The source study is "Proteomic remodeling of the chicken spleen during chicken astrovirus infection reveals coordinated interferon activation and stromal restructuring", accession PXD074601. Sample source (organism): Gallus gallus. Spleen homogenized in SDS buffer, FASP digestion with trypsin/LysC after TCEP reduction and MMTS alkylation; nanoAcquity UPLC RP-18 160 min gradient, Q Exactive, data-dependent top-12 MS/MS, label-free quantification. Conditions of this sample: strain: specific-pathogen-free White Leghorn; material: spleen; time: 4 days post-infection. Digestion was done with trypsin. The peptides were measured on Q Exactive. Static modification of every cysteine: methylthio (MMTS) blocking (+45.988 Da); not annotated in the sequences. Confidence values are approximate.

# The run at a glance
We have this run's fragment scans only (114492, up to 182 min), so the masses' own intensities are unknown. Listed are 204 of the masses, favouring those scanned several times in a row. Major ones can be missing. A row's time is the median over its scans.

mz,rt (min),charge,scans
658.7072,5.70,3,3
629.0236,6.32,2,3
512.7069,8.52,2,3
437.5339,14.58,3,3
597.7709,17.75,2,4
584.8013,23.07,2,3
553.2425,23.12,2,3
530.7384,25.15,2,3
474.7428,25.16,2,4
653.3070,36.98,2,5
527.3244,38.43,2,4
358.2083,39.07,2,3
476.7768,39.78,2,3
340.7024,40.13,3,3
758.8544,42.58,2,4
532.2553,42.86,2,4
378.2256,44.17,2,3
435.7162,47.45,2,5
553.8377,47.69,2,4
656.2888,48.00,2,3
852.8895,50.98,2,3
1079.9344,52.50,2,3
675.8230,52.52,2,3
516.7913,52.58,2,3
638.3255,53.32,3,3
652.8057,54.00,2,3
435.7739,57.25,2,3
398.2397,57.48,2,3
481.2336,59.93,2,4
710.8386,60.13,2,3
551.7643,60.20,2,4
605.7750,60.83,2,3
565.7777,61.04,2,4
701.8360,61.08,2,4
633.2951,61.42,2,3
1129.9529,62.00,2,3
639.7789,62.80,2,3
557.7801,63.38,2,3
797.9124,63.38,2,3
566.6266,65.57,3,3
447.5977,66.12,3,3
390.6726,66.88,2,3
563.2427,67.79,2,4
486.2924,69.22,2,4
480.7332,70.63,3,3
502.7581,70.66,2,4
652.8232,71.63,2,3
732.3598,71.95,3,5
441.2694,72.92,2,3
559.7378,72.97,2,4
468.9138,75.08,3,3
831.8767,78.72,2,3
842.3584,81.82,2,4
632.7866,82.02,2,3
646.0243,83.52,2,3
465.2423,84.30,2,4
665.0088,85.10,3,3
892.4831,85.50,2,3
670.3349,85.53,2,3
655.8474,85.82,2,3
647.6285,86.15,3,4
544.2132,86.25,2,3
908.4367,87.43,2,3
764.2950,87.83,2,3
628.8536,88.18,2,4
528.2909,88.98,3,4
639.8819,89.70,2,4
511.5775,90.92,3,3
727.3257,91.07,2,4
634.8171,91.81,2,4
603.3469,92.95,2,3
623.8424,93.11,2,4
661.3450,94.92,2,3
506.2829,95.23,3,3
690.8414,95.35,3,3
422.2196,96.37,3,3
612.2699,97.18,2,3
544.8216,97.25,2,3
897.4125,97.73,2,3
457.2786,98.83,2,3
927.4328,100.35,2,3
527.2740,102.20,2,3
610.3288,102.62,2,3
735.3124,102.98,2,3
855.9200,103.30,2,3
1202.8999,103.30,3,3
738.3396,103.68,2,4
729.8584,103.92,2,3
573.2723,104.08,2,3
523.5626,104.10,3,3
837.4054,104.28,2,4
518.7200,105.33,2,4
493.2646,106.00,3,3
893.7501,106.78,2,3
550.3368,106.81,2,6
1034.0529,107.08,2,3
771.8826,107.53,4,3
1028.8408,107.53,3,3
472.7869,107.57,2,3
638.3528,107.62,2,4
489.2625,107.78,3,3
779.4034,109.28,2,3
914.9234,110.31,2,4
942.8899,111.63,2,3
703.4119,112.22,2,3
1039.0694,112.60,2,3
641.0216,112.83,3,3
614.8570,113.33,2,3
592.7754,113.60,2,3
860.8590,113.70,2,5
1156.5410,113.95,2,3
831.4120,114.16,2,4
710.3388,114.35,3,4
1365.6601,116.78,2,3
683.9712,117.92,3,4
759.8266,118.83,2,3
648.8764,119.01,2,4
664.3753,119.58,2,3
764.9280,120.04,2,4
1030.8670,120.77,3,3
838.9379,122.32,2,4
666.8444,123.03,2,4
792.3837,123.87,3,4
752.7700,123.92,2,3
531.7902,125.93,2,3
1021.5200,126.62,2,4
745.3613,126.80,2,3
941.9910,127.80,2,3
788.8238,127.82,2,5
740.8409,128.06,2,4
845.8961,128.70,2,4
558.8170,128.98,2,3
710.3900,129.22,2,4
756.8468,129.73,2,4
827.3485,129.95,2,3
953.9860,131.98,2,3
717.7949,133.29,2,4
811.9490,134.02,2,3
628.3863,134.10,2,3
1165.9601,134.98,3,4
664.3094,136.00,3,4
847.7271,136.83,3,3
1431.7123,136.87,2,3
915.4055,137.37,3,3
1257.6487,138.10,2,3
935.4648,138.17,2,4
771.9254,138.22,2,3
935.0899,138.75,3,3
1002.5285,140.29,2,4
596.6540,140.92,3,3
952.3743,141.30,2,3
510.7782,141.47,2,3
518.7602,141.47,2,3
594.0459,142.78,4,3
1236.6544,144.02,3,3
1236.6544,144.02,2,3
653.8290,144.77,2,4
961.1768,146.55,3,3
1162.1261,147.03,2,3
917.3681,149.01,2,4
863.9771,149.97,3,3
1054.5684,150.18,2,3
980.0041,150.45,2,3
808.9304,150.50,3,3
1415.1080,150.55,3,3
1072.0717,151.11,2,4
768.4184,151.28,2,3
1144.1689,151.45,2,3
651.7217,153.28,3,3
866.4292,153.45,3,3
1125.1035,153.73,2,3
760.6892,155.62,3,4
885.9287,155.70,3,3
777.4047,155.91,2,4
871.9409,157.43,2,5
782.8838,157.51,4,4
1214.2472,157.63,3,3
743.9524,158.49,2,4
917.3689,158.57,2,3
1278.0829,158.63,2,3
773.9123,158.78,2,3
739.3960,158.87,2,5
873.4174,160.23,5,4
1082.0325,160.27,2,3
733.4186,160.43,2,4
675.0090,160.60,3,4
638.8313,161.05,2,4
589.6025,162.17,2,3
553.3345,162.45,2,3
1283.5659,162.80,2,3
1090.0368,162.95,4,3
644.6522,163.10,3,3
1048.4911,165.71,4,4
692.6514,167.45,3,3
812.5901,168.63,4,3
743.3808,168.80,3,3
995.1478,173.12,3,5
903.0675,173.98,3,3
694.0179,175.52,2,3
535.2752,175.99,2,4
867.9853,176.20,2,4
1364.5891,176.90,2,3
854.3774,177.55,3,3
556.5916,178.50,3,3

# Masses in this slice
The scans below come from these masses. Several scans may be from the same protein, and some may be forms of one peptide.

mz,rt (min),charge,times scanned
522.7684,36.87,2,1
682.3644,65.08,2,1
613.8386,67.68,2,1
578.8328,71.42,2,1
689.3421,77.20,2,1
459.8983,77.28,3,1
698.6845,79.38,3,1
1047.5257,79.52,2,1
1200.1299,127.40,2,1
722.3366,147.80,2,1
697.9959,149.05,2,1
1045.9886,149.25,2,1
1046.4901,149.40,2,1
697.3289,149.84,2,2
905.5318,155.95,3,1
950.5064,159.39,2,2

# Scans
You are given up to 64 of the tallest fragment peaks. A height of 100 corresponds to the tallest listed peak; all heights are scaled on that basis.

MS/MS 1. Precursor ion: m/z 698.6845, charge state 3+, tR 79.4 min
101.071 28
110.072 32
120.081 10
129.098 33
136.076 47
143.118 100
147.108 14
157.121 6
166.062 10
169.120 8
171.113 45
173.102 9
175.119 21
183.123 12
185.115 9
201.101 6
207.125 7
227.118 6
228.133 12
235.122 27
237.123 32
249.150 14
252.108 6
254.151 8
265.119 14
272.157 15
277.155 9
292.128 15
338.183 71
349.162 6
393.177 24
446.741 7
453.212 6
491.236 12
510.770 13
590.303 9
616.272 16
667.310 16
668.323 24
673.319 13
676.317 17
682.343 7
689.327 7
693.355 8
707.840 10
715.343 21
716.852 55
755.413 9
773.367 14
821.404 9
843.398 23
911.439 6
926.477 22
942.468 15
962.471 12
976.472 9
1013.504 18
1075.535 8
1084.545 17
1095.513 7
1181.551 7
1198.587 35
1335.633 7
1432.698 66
Peptide call: AVTYQVPHNAAVQVYDYR (confident, 99%)
From: Major vault protein (MVP, Q5ZMI4)
Assigned peaks: 175.119 y1, 338.183 y2, 453.212 y3, 616.272 y4, 715.343 y5, 843.398 y6, 942.468 y7, 1013.504 y8, 1084.545 y9, 1198.587 y10, 1335.633 y11, 668.323 y11(2+), 1432.698 y12, 716.852 y12(2+), 962.471 y16(2+), 171.113 b2, 272.157 b3, 1181.551 y10-17, 707.840 y12-18(2+), 821.404 y14-18(2+), 254.151 b3-18, 143.118 a2, 228.133 QV internal, 237.123 TY-28 internal, 252.108 HN internal, 265.119 TY internal, 292.128 YQ internal, 349.162 PHN internal, 393.177 TYQ internal, 491.236 PHNAA internal, 590.303 PHNAAV internal, 101.071 imm Q, 110.072 imm H, 136.076 imm Y

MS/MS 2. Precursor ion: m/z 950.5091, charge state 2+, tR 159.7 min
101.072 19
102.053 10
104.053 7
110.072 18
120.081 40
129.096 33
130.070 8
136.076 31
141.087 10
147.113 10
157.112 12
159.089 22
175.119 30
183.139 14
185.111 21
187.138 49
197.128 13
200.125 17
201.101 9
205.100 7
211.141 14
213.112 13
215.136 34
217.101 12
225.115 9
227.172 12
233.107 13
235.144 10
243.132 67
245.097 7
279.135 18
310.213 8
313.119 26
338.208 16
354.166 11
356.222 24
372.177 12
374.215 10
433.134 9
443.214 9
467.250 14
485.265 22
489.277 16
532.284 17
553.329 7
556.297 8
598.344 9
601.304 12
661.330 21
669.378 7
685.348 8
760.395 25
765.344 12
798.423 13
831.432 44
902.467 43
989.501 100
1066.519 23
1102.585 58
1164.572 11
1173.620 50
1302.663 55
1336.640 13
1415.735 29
Peptide call: ELLELEALSAAVESAGAAR (confident, 99%)
From: Major vault protein (MVP, Q5ZMI4)
Assigned peaks: 175.119 y1, 374.215 y4, 532.284 y6, 661.330 y7, 760.395 y8, 831.432 y9, 902.467 y10, 989.501 y11, 1102.585 y12, 1173.620 y13, 1302.663 y14, 243.132 b2, 356.222 b3, 485.265 b4, 598.344 b5, 798.423 b7, 338.208 b3-18, 467.250 b4-18, 215.136 a2, 354.166 ELE-18 internal, 372.177 ELE internal, 443.214 ELEA internal

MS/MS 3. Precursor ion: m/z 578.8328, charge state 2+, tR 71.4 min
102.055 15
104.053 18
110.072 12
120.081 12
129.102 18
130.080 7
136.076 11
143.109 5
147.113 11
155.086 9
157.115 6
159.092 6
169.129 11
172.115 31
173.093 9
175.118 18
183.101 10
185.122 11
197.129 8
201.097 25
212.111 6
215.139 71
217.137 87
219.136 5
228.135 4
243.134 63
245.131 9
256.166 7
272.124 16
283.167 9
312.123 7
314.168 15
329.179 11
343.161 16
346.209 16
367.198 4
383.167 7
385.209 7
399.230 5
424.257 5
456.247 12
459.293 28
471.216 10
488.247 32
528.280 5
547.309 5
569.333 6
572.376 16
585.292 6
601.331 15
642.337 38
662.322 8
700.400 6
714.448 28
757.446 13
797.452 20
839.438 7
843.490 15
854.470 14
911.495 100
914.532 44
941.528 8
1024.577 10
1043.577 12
Peptide call: IEAEAAILQAK (confident, 99%)
From: Major vault protein (MVP, Q5ZMI4)
Assigned peaks: 147.113 y1, 346.209 y3, 459.293 y4, 572.376 y5, 714.448 y7, 843.490 y8, 914.532 y9, 1043.577 y10, 243.134 b2, 314.168 b3, 585.292 b6, 129.102 y1-18, 329.179 y3-17, 215.139 a2, 256.166 AAI internal, 272.124 AEA internal, 343.161 AEAA internal, 385.209 EAAI internal, 102.055 imm E
Another precursor seems to contribute: MIGGPVLPSER/2 at m/z 578.31, with 175.118 y1, 245.131 b2, 488.247 y4, 601.331 y5, 700.400 y6, 797.452 y7, 854.470 y8, 911.495 y9, 1024.577 y10

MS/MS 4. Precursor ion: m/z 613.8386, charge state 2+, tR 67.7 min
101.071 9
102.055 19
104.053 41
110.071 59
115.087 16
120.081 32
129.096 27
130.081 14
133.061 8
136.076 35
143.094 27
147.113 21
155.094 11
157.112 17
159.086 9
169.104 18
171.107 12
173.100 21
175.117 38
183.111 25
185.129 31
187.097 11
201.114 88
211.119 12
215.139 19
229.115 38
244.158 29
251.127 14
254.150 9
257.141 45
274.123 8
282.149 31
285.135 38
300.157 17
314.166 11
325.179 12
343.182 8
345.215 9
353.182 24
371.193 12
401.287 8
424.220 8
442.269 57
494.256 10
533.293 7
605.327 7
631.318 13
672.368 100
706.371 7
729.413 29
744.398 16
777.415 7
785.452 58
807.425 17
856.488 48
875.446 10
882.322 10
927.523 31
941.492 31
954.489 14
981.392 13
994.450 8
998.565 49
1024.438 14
Peptide call: EVAAALGPETIR (confident, 99%)
From: Major vault protein (MVP, Q5ZMI4)
Assigned peaks: 175.117 y1, 672.368 y6, 785.452 y7, 856.488 y8, 927.523 y9, 998.565 y10, 229.115 b2, 300.157 b3, 371.193 b4, 282.149 b3-18, 353.182 b4-18, 424.220 b5-18, 102.055 a1, 605.327 precursor-17(2+)

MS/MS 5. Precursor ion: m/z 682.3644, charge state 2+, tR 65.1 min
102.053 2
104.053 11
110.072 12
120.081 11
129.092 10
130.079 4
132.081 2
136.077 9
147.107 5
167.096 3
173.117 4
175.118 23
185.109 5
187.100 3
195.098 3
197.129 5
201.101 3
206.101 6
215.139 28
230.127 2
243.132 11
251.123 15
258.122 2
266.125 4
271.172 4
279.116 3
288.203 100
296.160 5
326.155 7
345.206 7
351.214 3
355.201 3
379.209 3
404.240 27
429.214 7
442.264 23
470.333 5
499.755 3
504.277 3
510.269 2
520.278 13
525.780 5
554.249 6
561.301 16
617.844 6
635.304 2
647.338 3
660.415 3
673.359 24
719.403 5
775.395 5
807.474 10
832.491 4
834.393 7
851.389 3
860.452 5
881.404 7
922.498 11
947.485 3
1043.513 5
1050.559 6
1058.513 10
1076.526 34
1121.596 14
Peptide call: unidentified

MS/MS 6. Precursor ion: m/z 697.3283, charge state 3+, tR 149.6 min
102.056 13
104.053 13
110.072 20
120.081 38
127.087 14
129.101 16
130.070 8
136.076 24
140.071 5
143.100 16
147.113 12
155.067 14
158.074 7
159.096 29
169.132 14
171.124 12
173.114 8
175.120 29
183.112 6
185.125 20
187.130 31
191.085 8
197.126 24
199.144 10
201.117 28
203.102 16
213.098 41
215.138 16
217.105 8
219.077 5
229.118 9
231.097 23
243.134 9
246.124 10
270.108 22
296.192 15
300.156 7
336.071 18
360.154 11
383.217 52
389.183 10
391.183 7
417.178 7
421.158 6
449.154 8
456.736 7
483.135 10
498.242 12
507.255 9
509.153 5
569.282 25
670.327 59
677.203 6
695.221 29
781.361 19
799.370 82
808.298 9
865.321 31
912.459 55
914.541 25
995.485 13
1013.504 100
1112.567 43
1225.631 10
Peptide call: LGPDFCADIVTIETADHAR (confident, 99%)
From: Major vault protein (MVP, Q5ZMI4)
Assigned peaks: 175.120 y1, 383.217 y3, 498.242 y4, 569.282 y5, 670.327 y6, 799.370 y7, 912.459 y8, 456.736 y8(2+), 1013.504 y9, 507.255 y9(2+), 1112.567 y10, 865.321 b8, 781.361 y7-18, 391.183 y7-18(2+), 995.485 y9-18, 203.102 ET-28 internal, 215.138 TI internal, 229.118 DI internal, 231.097 ET internal, 243.134 IE internal, 270.108 GPD internal, 300.156 ADI internal, 336.071 CAD internal, 360.154 PDF internal, 417.178 GPDF internal, 449.154 CADI internal, 483.135 DFCA internal, 509.153 PDFC internal, 695.221 PDFCAD internal, 102.056 imm E, 110.072 imm H, 120.081 imm F

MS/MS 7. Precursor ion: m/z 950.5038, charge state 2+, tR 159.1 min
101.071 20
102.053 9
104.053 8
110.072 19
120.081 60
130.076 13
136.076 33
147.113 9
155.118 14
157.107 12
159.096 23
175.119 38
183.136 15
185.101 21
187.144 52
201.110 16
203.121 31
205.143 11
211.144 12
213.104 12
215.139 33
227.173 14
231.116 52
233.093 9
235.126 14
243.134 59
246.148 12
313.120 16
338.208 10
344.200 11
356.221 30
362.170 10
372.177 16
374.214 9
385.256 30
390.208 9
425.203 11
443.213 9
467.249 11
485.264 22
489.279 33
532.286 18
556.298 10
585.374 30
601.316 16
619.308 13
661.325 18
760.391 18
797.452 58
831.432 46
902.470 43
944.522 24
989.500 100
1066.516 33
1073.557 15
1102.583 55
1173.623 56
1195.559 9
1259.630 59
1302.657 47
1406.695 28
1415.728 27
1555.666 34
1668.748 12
Same precursor as scan 2. Shared peaks include scan 2's y7, y8, y9, y10, y11, y12, y13 and y14.
Peptide call: ELLELEALSAAVESAGAAR (confident, 99%)
From: Major vault protein (MVP, Q5ZMI4)
Assigned peaks: 175.119 y1, 374.214 y4, 532.286 y6, 661.325 y7, 760.391 y8, 831.432 y9, 902.470 y10, 989.500 y11, 1102.583 y12, 1173.623 y13, 1302.657 y14, 243.134 b2, 356.221 b3, 485.264 b4, 157.107 y1-18, 338.208 b3-18, 467.249 b4-18, 215.139 a2, 372.177 ELE internal, 443.213 ELEA internal

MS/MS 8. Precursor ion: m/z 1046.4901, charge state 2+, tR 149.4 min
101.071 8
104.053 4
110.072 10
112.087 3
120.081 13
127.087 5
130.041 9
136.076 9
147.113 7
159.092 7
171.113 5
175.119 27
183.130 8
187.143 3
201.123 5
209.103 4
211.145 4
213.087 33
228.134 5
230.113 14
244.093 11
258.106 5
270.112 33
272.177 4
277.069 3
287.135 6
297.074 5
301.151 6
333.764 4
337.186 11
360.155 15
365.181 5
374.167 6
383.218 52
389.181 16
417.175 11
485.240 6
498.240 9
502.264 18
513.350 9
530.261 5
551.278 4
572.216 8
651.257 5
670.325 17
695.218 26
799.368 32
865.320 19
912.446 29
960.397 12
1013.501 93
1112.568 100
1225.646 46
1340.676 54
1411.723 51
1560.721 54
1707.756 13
Peptide call: LGPDFCADIVTIETADHAR selected as M+2 (confident, 99%)
From: Major vault protein (MVP, Q5ZMI4)
Assigned peaks: 175.119 y1, 383.218 y3, 498.240 y4, 670.325 y6, 799.368 y7, 912.446 y8, 1013.501 y9, 1112.568 y10, 1225.646 y11, 1340.676 y12, 1411.723 y13, 1560.721 y14, 171.113 b2, 530.261 b5, 865.320 b8, 1707.756 b16, 365.181 b4-18, 960.397 b9-18, 502.264 a5, 201.123 VT internal, 209.103 HA internal, 213.087 PD internal, 297.074 FC internal, 360.155 PDF internal, 417.175 GPDF internal, 695.218 PDFCAD internal, 110.072 imm H, 112.087 imm R-17, 120.081 imm F

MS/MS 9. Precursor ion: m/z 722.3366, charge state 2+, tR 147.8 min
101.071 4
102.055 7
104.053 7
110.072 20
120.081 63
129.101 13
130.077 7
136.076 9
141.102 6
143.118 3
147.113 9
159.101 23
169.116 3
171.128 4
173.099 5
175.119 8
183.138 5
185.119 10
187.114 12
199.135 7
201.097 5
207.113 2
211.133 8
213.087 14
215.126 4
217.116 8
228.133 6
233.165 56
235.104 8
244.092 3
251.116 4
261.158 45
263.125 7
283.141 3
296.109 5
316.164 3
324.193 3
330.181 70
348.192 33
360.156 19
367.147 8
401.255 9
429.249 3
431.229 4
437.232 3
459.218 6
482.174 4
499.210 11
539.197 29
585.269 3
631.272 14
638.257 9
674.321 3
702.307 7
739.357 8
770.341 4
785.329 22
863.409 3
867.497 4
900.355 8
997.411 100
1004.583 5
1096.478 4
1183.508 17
Peptide call: LFSVPDFVGDACK (confident, 99%)
From: Major vault protein (MVP, Q5ZMI4)
Assigned peaks: 147.113 y1, 296.109 y2, 367.147 y3, 482.174 y4, 539.197 y5, 638.257 y6, 785.329 y7, 900.355 y8, 997.411 y9, 499.210 y9(2+), 1096.478 y10, 1183.508 y11, 261.158 b2, 348.192 b3, 129.101 y1-18, 330.181 b3-18, 429.249 b4-18, 233.165 a2, 213.087 PD internal, 244.092 GDA internal, 360.156 PDF internal, 431.229 FSVP internal, 631.272 PDFVGD internal, 120.081 imm F

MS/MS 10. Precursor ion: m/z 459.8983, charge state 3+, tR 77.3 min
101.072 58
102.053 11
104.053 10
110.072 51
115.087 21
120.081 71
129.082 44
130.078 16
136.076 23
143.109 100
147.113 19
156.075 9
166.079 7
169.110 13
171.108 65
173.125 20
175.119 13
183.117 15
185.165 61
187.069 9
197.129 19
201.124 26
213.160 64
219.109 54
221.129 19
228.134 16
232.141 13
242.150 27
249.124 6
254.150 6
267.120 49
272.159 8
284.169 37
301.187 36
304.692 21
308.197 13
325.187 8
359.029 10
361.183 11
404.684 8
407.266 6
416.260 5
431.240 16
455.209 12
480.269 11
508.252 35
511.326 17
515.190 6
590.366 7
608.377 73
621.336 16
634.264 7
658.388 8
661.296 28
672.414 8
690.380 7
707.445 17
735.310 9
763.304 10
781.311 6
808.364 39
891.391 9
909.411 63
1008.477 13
Peptide call: GAVAAVTFDDFHK (confident, 99%)
From: Major vault protein (MVP, Q5ZMI4)
Assigned peaks: 147.113 y1, 284.169 y2, 431.240 y3, 661.296 y5, 808.364 y6, 404.684 y6(2+), 909.411 y7, 455.209 y7(2+), 1008.477 y8, 228.134 b3, 891.391 y7-18, 101.072 a2, 242.150 AVA internal, 254.150 AVT-18 internal, 272.159 AVT internal, 515.190 DDFH internal, 110.072 imm H, 120.081 imm F
Another precursor seems to contribute: IVVPPLPGK/2 at m/z 460.30, with 213.160 b2, 301.187 y3, 511.326 y5, 608.377 y6, 707.445 y7

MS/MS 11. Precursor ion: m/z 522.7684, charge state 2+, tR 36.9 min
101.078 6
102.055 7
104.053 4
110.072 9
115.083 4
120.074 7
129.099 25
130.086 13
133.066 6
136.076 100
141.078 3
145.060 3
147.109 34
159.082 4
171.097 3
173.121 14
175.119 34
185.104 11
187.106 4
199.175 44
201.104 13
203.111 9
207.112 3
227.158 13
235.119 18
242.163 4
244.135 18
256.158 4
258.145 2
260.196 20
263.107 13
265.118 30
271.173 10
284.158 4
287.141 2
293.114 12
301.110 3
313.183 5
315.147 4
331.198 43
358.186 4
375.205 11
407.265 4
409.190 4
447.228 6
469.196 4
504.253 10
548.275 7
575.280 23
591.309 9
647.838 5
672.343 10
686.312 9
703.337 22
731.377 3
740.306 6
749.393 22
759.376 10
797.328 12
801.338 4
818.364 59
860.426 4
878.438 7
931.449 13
Peptide call: LLDQAEAER (confident, 99%)
From: Major vault protein (MVP, Q5ZMI4)
Assigned peaks: 175.119 y1, 575.280 y5, 703.337 y6, 818.364 y7, 931.449 y8, 686.312 y6-17, 801.338 y7-17, 102.055 imm E

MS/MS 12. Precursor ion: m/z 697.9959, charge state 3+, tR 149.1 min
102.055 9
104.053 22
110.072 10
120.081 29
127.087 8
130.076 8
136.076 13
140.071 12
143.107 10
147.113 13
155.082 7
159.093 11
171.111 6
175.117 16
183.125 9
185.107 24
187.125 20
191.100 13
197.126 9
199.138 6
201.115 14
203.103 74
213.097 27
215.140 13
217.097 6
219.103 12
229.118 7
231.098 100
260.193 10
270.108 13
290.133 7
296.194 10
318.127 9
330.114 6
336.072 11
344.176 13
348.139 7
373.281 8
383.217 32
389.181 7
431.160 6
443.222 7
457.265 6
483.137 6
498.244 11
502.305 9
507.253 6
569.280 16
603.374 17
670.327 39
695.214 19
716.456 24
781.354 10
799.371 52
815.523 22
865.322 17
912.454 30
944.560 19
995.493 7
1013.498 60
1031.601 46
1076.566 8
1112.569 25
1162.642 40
Peptide call: LGPDFCADIVTIETADHAR selected as M+2 (confident, 99%)
From: Major vault protein (MVP, Q5ZMI4)
Assigned peaks: 175.117 y1, 383.217 y3, 498.244 y4, 569.280 y5, 670.327 y6, 799.371 y7, 912.454 y8, 1013.498 y9, 507.253 y9(2+), 1112.569 y10, 171.111 b2, 865.322 b8, 781.354 y7-18, 995.493 y9-18, 270.108 GPD internal, 483.137 DFCA internal, 695.214 PDFCAD internal, 102.055 imm E, 110.072 imm H, 120.081 imm F

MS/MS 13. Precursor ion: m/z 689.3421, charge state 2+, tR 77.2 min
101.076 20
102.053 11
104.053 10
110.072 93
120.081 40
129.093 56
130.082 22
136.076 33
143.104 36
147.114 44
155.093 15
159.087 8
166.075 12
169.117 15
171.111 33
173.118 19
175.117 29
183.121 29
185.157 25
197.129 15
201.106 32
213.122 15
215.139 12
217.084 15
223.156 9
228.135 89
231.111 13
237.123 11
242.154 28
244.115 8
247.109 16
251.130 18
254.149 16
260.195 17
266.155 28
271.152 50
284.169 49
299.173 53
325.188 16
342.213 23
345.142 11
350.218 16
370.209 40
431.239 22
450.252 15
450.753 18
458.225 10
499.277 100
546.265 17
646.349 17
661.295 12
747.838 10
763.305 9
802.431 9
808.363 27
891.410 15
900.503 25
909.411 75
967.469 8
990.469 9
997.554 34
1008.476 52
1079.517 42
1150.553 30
Same neutral mass as scan 10, at another charge and at about the same time. The peaks in common include that scan's b3, y1, y2, y3, y5, y6, y7 and y8.
Peptide call: GAVAAVTFDDFHK (confident, 99%)
From: Major vault protein (MVP, Q5ZMI4)
Assigned peaks: 147.114 y1, 284.169 y2, 431.239 y3, 546.265 y4, 661.295 y5, 808.363 y6, 909.411 y7, 1008.476 y8, 1079.517 y9, 1150.553 y10, 228.135 b3, 299.173 b4, 370.209 b5, 990.469 y8-18, 342.213 a5, 171.111 AV internal, 110.072 imm H, 120.081 imm F

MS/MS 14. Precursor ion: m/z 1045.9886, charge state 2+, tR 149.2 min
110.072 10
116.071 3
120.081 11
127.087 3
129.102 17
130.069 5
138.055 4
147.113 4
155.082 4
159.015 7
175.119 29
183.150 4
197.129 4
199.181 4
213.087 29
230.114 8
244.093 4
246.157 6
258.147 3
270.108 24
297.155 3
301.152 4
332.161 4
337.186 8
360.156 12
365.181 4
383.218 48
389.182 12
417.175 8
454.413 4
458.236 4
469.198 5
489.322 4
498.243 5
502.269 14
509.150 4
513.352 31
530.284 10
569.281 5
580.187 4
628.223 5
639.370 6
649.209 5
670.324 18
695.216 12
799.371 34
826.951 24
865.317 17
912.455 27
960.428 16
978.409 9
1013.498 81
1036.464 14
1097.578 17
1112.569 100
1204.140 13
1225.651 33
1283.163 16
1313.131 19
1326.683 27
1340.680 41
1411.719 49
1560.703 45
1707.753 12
Peptide call: LGPDFCADIVTIETADHAR selected as M+1 (confident, 99%)
From: Major vault protein (MVP, Q5ZMI4)
Assigned peaks: 175.119 y1, 246.157 y2, 383.218 y3, 498.243 y4, 569.281 y5, 670.324 y6, 799.371 y7, 912.455 y8, 1013.498 y9, 1112.569 y10, 1225.651 y11, 1340.680 y12, 1411.719 y13, 1560.703 y14, 960.428 y17(2+), 865.317 b8, 978.409 b9, 1707.753 b16, 365.181 b4-18, 127.087 GP-28 internal, 155.082 GP internal, 213.087 PD internal, 270.108 GPD internal, 360.156 PDF internal, 417.175 GPDF internal, 509.150 PDFC internal, 580.187 PDFCA internal, 695.216 PDFCAD internal, 110.072 imm H, 120.081 imm F

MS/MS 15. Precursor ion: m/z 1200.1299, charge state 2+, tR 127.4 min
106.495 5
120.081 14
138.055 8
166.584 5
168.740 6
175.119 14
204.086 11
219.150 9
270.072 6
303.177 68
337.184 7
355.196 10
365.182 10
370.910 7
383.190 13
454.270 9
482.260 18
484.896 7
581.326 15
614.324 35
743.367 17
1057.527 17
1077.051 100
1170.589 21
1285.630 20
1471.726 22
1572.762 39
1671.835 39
Peptide call: FVPN(deam)GLVVTSVDIQSVEPVDQR (probable, 90%)
From: Major vault protein (MVP, Q5ZMI4)
Assigned peaks: 175.119 y1, 303.177 y2, 614.324 y5, 743.367 y6, 1057.527 y9, 1170.589 y10, 1285.630 y11, 1471.726 y13, 1572.762 y14, 1671.835 y15, 1077.051 y20(2+), 219.150 a2, 383.190 PN(deam)GL internal, 482.260 PN(deam)GLV internal, 581.326 PN(deam)GLVV internal, 120.081 imm F

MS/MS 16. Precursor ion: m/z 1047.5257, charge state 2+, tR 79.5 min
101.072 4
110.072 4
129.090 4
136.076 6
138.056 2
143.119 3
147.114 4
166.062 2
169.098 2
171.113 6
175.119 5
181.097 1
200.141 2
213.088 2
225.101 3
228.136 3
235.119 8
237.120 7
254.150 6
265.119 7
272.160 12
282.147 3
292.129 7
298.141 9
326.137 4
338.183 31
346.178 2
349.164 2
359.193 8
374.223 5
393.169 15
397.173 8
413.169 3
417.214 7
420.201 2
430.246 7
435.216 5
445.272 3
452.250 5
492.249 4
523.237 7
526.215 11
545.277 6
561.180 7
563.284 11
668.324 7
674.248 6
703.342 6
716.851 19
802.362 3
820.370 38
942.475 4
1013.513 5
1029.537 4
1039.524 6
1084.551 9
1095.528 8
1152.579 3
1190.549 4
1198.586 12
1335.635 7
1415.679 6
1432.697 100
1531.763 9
Same neutral mass as scan 1, at another charge and at about the same time. Recurring here: that scan's y7, y8, y9, y10, y11, y11(2+), y12 and y12(2+).
Peptide call: AVTYQVPHNAAVQVYDYR (confident, 99%)
From: Major vault protein (MVP, Q5ZMI4)
Assigned peaks: 175.119 y1, 338.183 y2, 942.475 y7, 1013.513 y8, 1084.551 y9, 1198.586 y10, 1335.635 y11, 668.324 y11(2+), 1432.697 y12, 716.851 y12(2+), 1531.763 y13, 171.113 b2, 272.160 b3, 563.284 b5, 1152.579 b11, 1415.679 y12-17, 254.150 b3-18, 417.214 b4-18, 545.277 b5-18, 143.119 a2, 200.141 QV-28 internal, 228.136 QV internal, 235.119 PH internal, 265.119 TY internal, 292.129 YQ internal, 349.164 PHN internal, 420.201 PHNA internal, 492.249 VTYQ internal, 101.072 imm Q, 110.072 imm H, 136.076 imm Y

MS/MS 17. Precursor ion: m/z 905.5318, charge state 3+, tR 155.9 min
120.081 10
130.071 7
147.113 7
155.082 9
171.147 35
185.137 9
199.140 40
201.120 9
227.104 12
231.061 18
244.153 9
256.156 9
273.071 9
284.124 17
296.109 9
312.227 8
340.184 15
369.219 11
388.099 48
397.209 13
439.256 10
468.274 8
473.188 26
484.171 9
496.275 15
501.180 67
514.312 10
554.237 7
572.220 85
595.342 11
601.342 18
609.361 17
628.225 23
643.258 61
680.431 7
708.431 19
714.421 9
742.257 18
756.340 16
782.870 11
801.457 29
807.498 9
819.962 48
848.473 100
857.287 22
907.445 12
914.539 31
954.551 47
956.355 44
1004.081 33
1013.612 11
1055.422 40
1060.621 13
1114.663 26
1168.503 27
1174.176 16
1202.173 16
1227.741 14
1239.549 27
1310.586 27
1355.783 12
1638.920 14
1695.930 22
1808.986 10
Peptide call: VVLGPELVVLGPGEQLTVLSLSGGRPK (confident, 99%)
From: Major vault protein (MVP, Q5ZMI4)
Assigned peaks: 147.113 y1, 514.312 y5, 601.342 y6, 714.421 y7, 801.457 y8, 914.539 y9, 1013.612 y10, 1114.663 y11, 1227.741 y12, 1355.783 y13, 1638.920 y16, 819.962 y16(2+), 1695.930 y17, 848.473 y17(2+), 954.551 y19(2+), 1004.081 y20(2+), 1060.621 y21(2+), 1202.173 y24(2+), 312.227 b3, 595.342 b6, 708.431 b7, 807.498 b8, 171.147 a2, 680.431 a7, 284.124 GPE internal, 340.184 PEL internal, 397.209 LGPE internal, 439.256 PELV internal

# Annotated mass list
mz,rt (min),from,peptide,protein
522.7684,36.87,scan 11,LLDQAEAER,MVP
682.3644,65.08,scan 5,not assigned,-
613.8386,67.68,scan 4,EVAAALGPETIR,MVP
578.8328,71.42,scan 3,IEAEAAILQAK,MVP
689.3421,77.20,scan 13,GAVAAVTFDDFHK,MVP
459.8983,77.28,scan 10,GAVAAVTFDDFHK,MVP
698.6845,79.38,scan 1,AVTYQVPHNAAVQVYDYR,MVP
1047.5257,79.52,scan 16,AVTYQVPHNAAVQVYDYR,MVP
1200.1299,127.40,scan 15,FVPN(deam)GLVVTSVDIQSVEPVDQR,MVP
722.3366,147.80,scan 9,LFSVPDFVGDACK,MVP
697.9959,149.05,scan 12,LGPDFCADIVTIETADHAR selected as M+2,MVP
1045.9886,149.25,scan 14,LGPDFCADIVTIETADHAR selected as M+1,MVP
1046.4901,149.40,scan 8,LGPDFCADIVTIETADHAR selected as M+2,MVP
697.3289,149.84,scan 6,LGPDFCADIVTIETADHAR,MVP
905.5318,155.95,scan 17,VVLGPELVVLGPGEQLTVLSLSGGRPK,MVP
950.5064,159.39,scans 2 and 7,ELLELEALSAAVESAGAAR,MVP

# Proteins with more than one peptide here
- Scans 1, 2, 3, 4, 6, 7, 8, 9, 10, 11, 12, 13, 14, 15, 16 and 17: 10 peptides of Major vault protein (MVP, Q5ZMI4). These scans cover residues 458-475, 481-507, 519-537, 560-572, 580-592, 617-638, 682-690, 694-712, 724-734 and 786-797 of its 849 residues.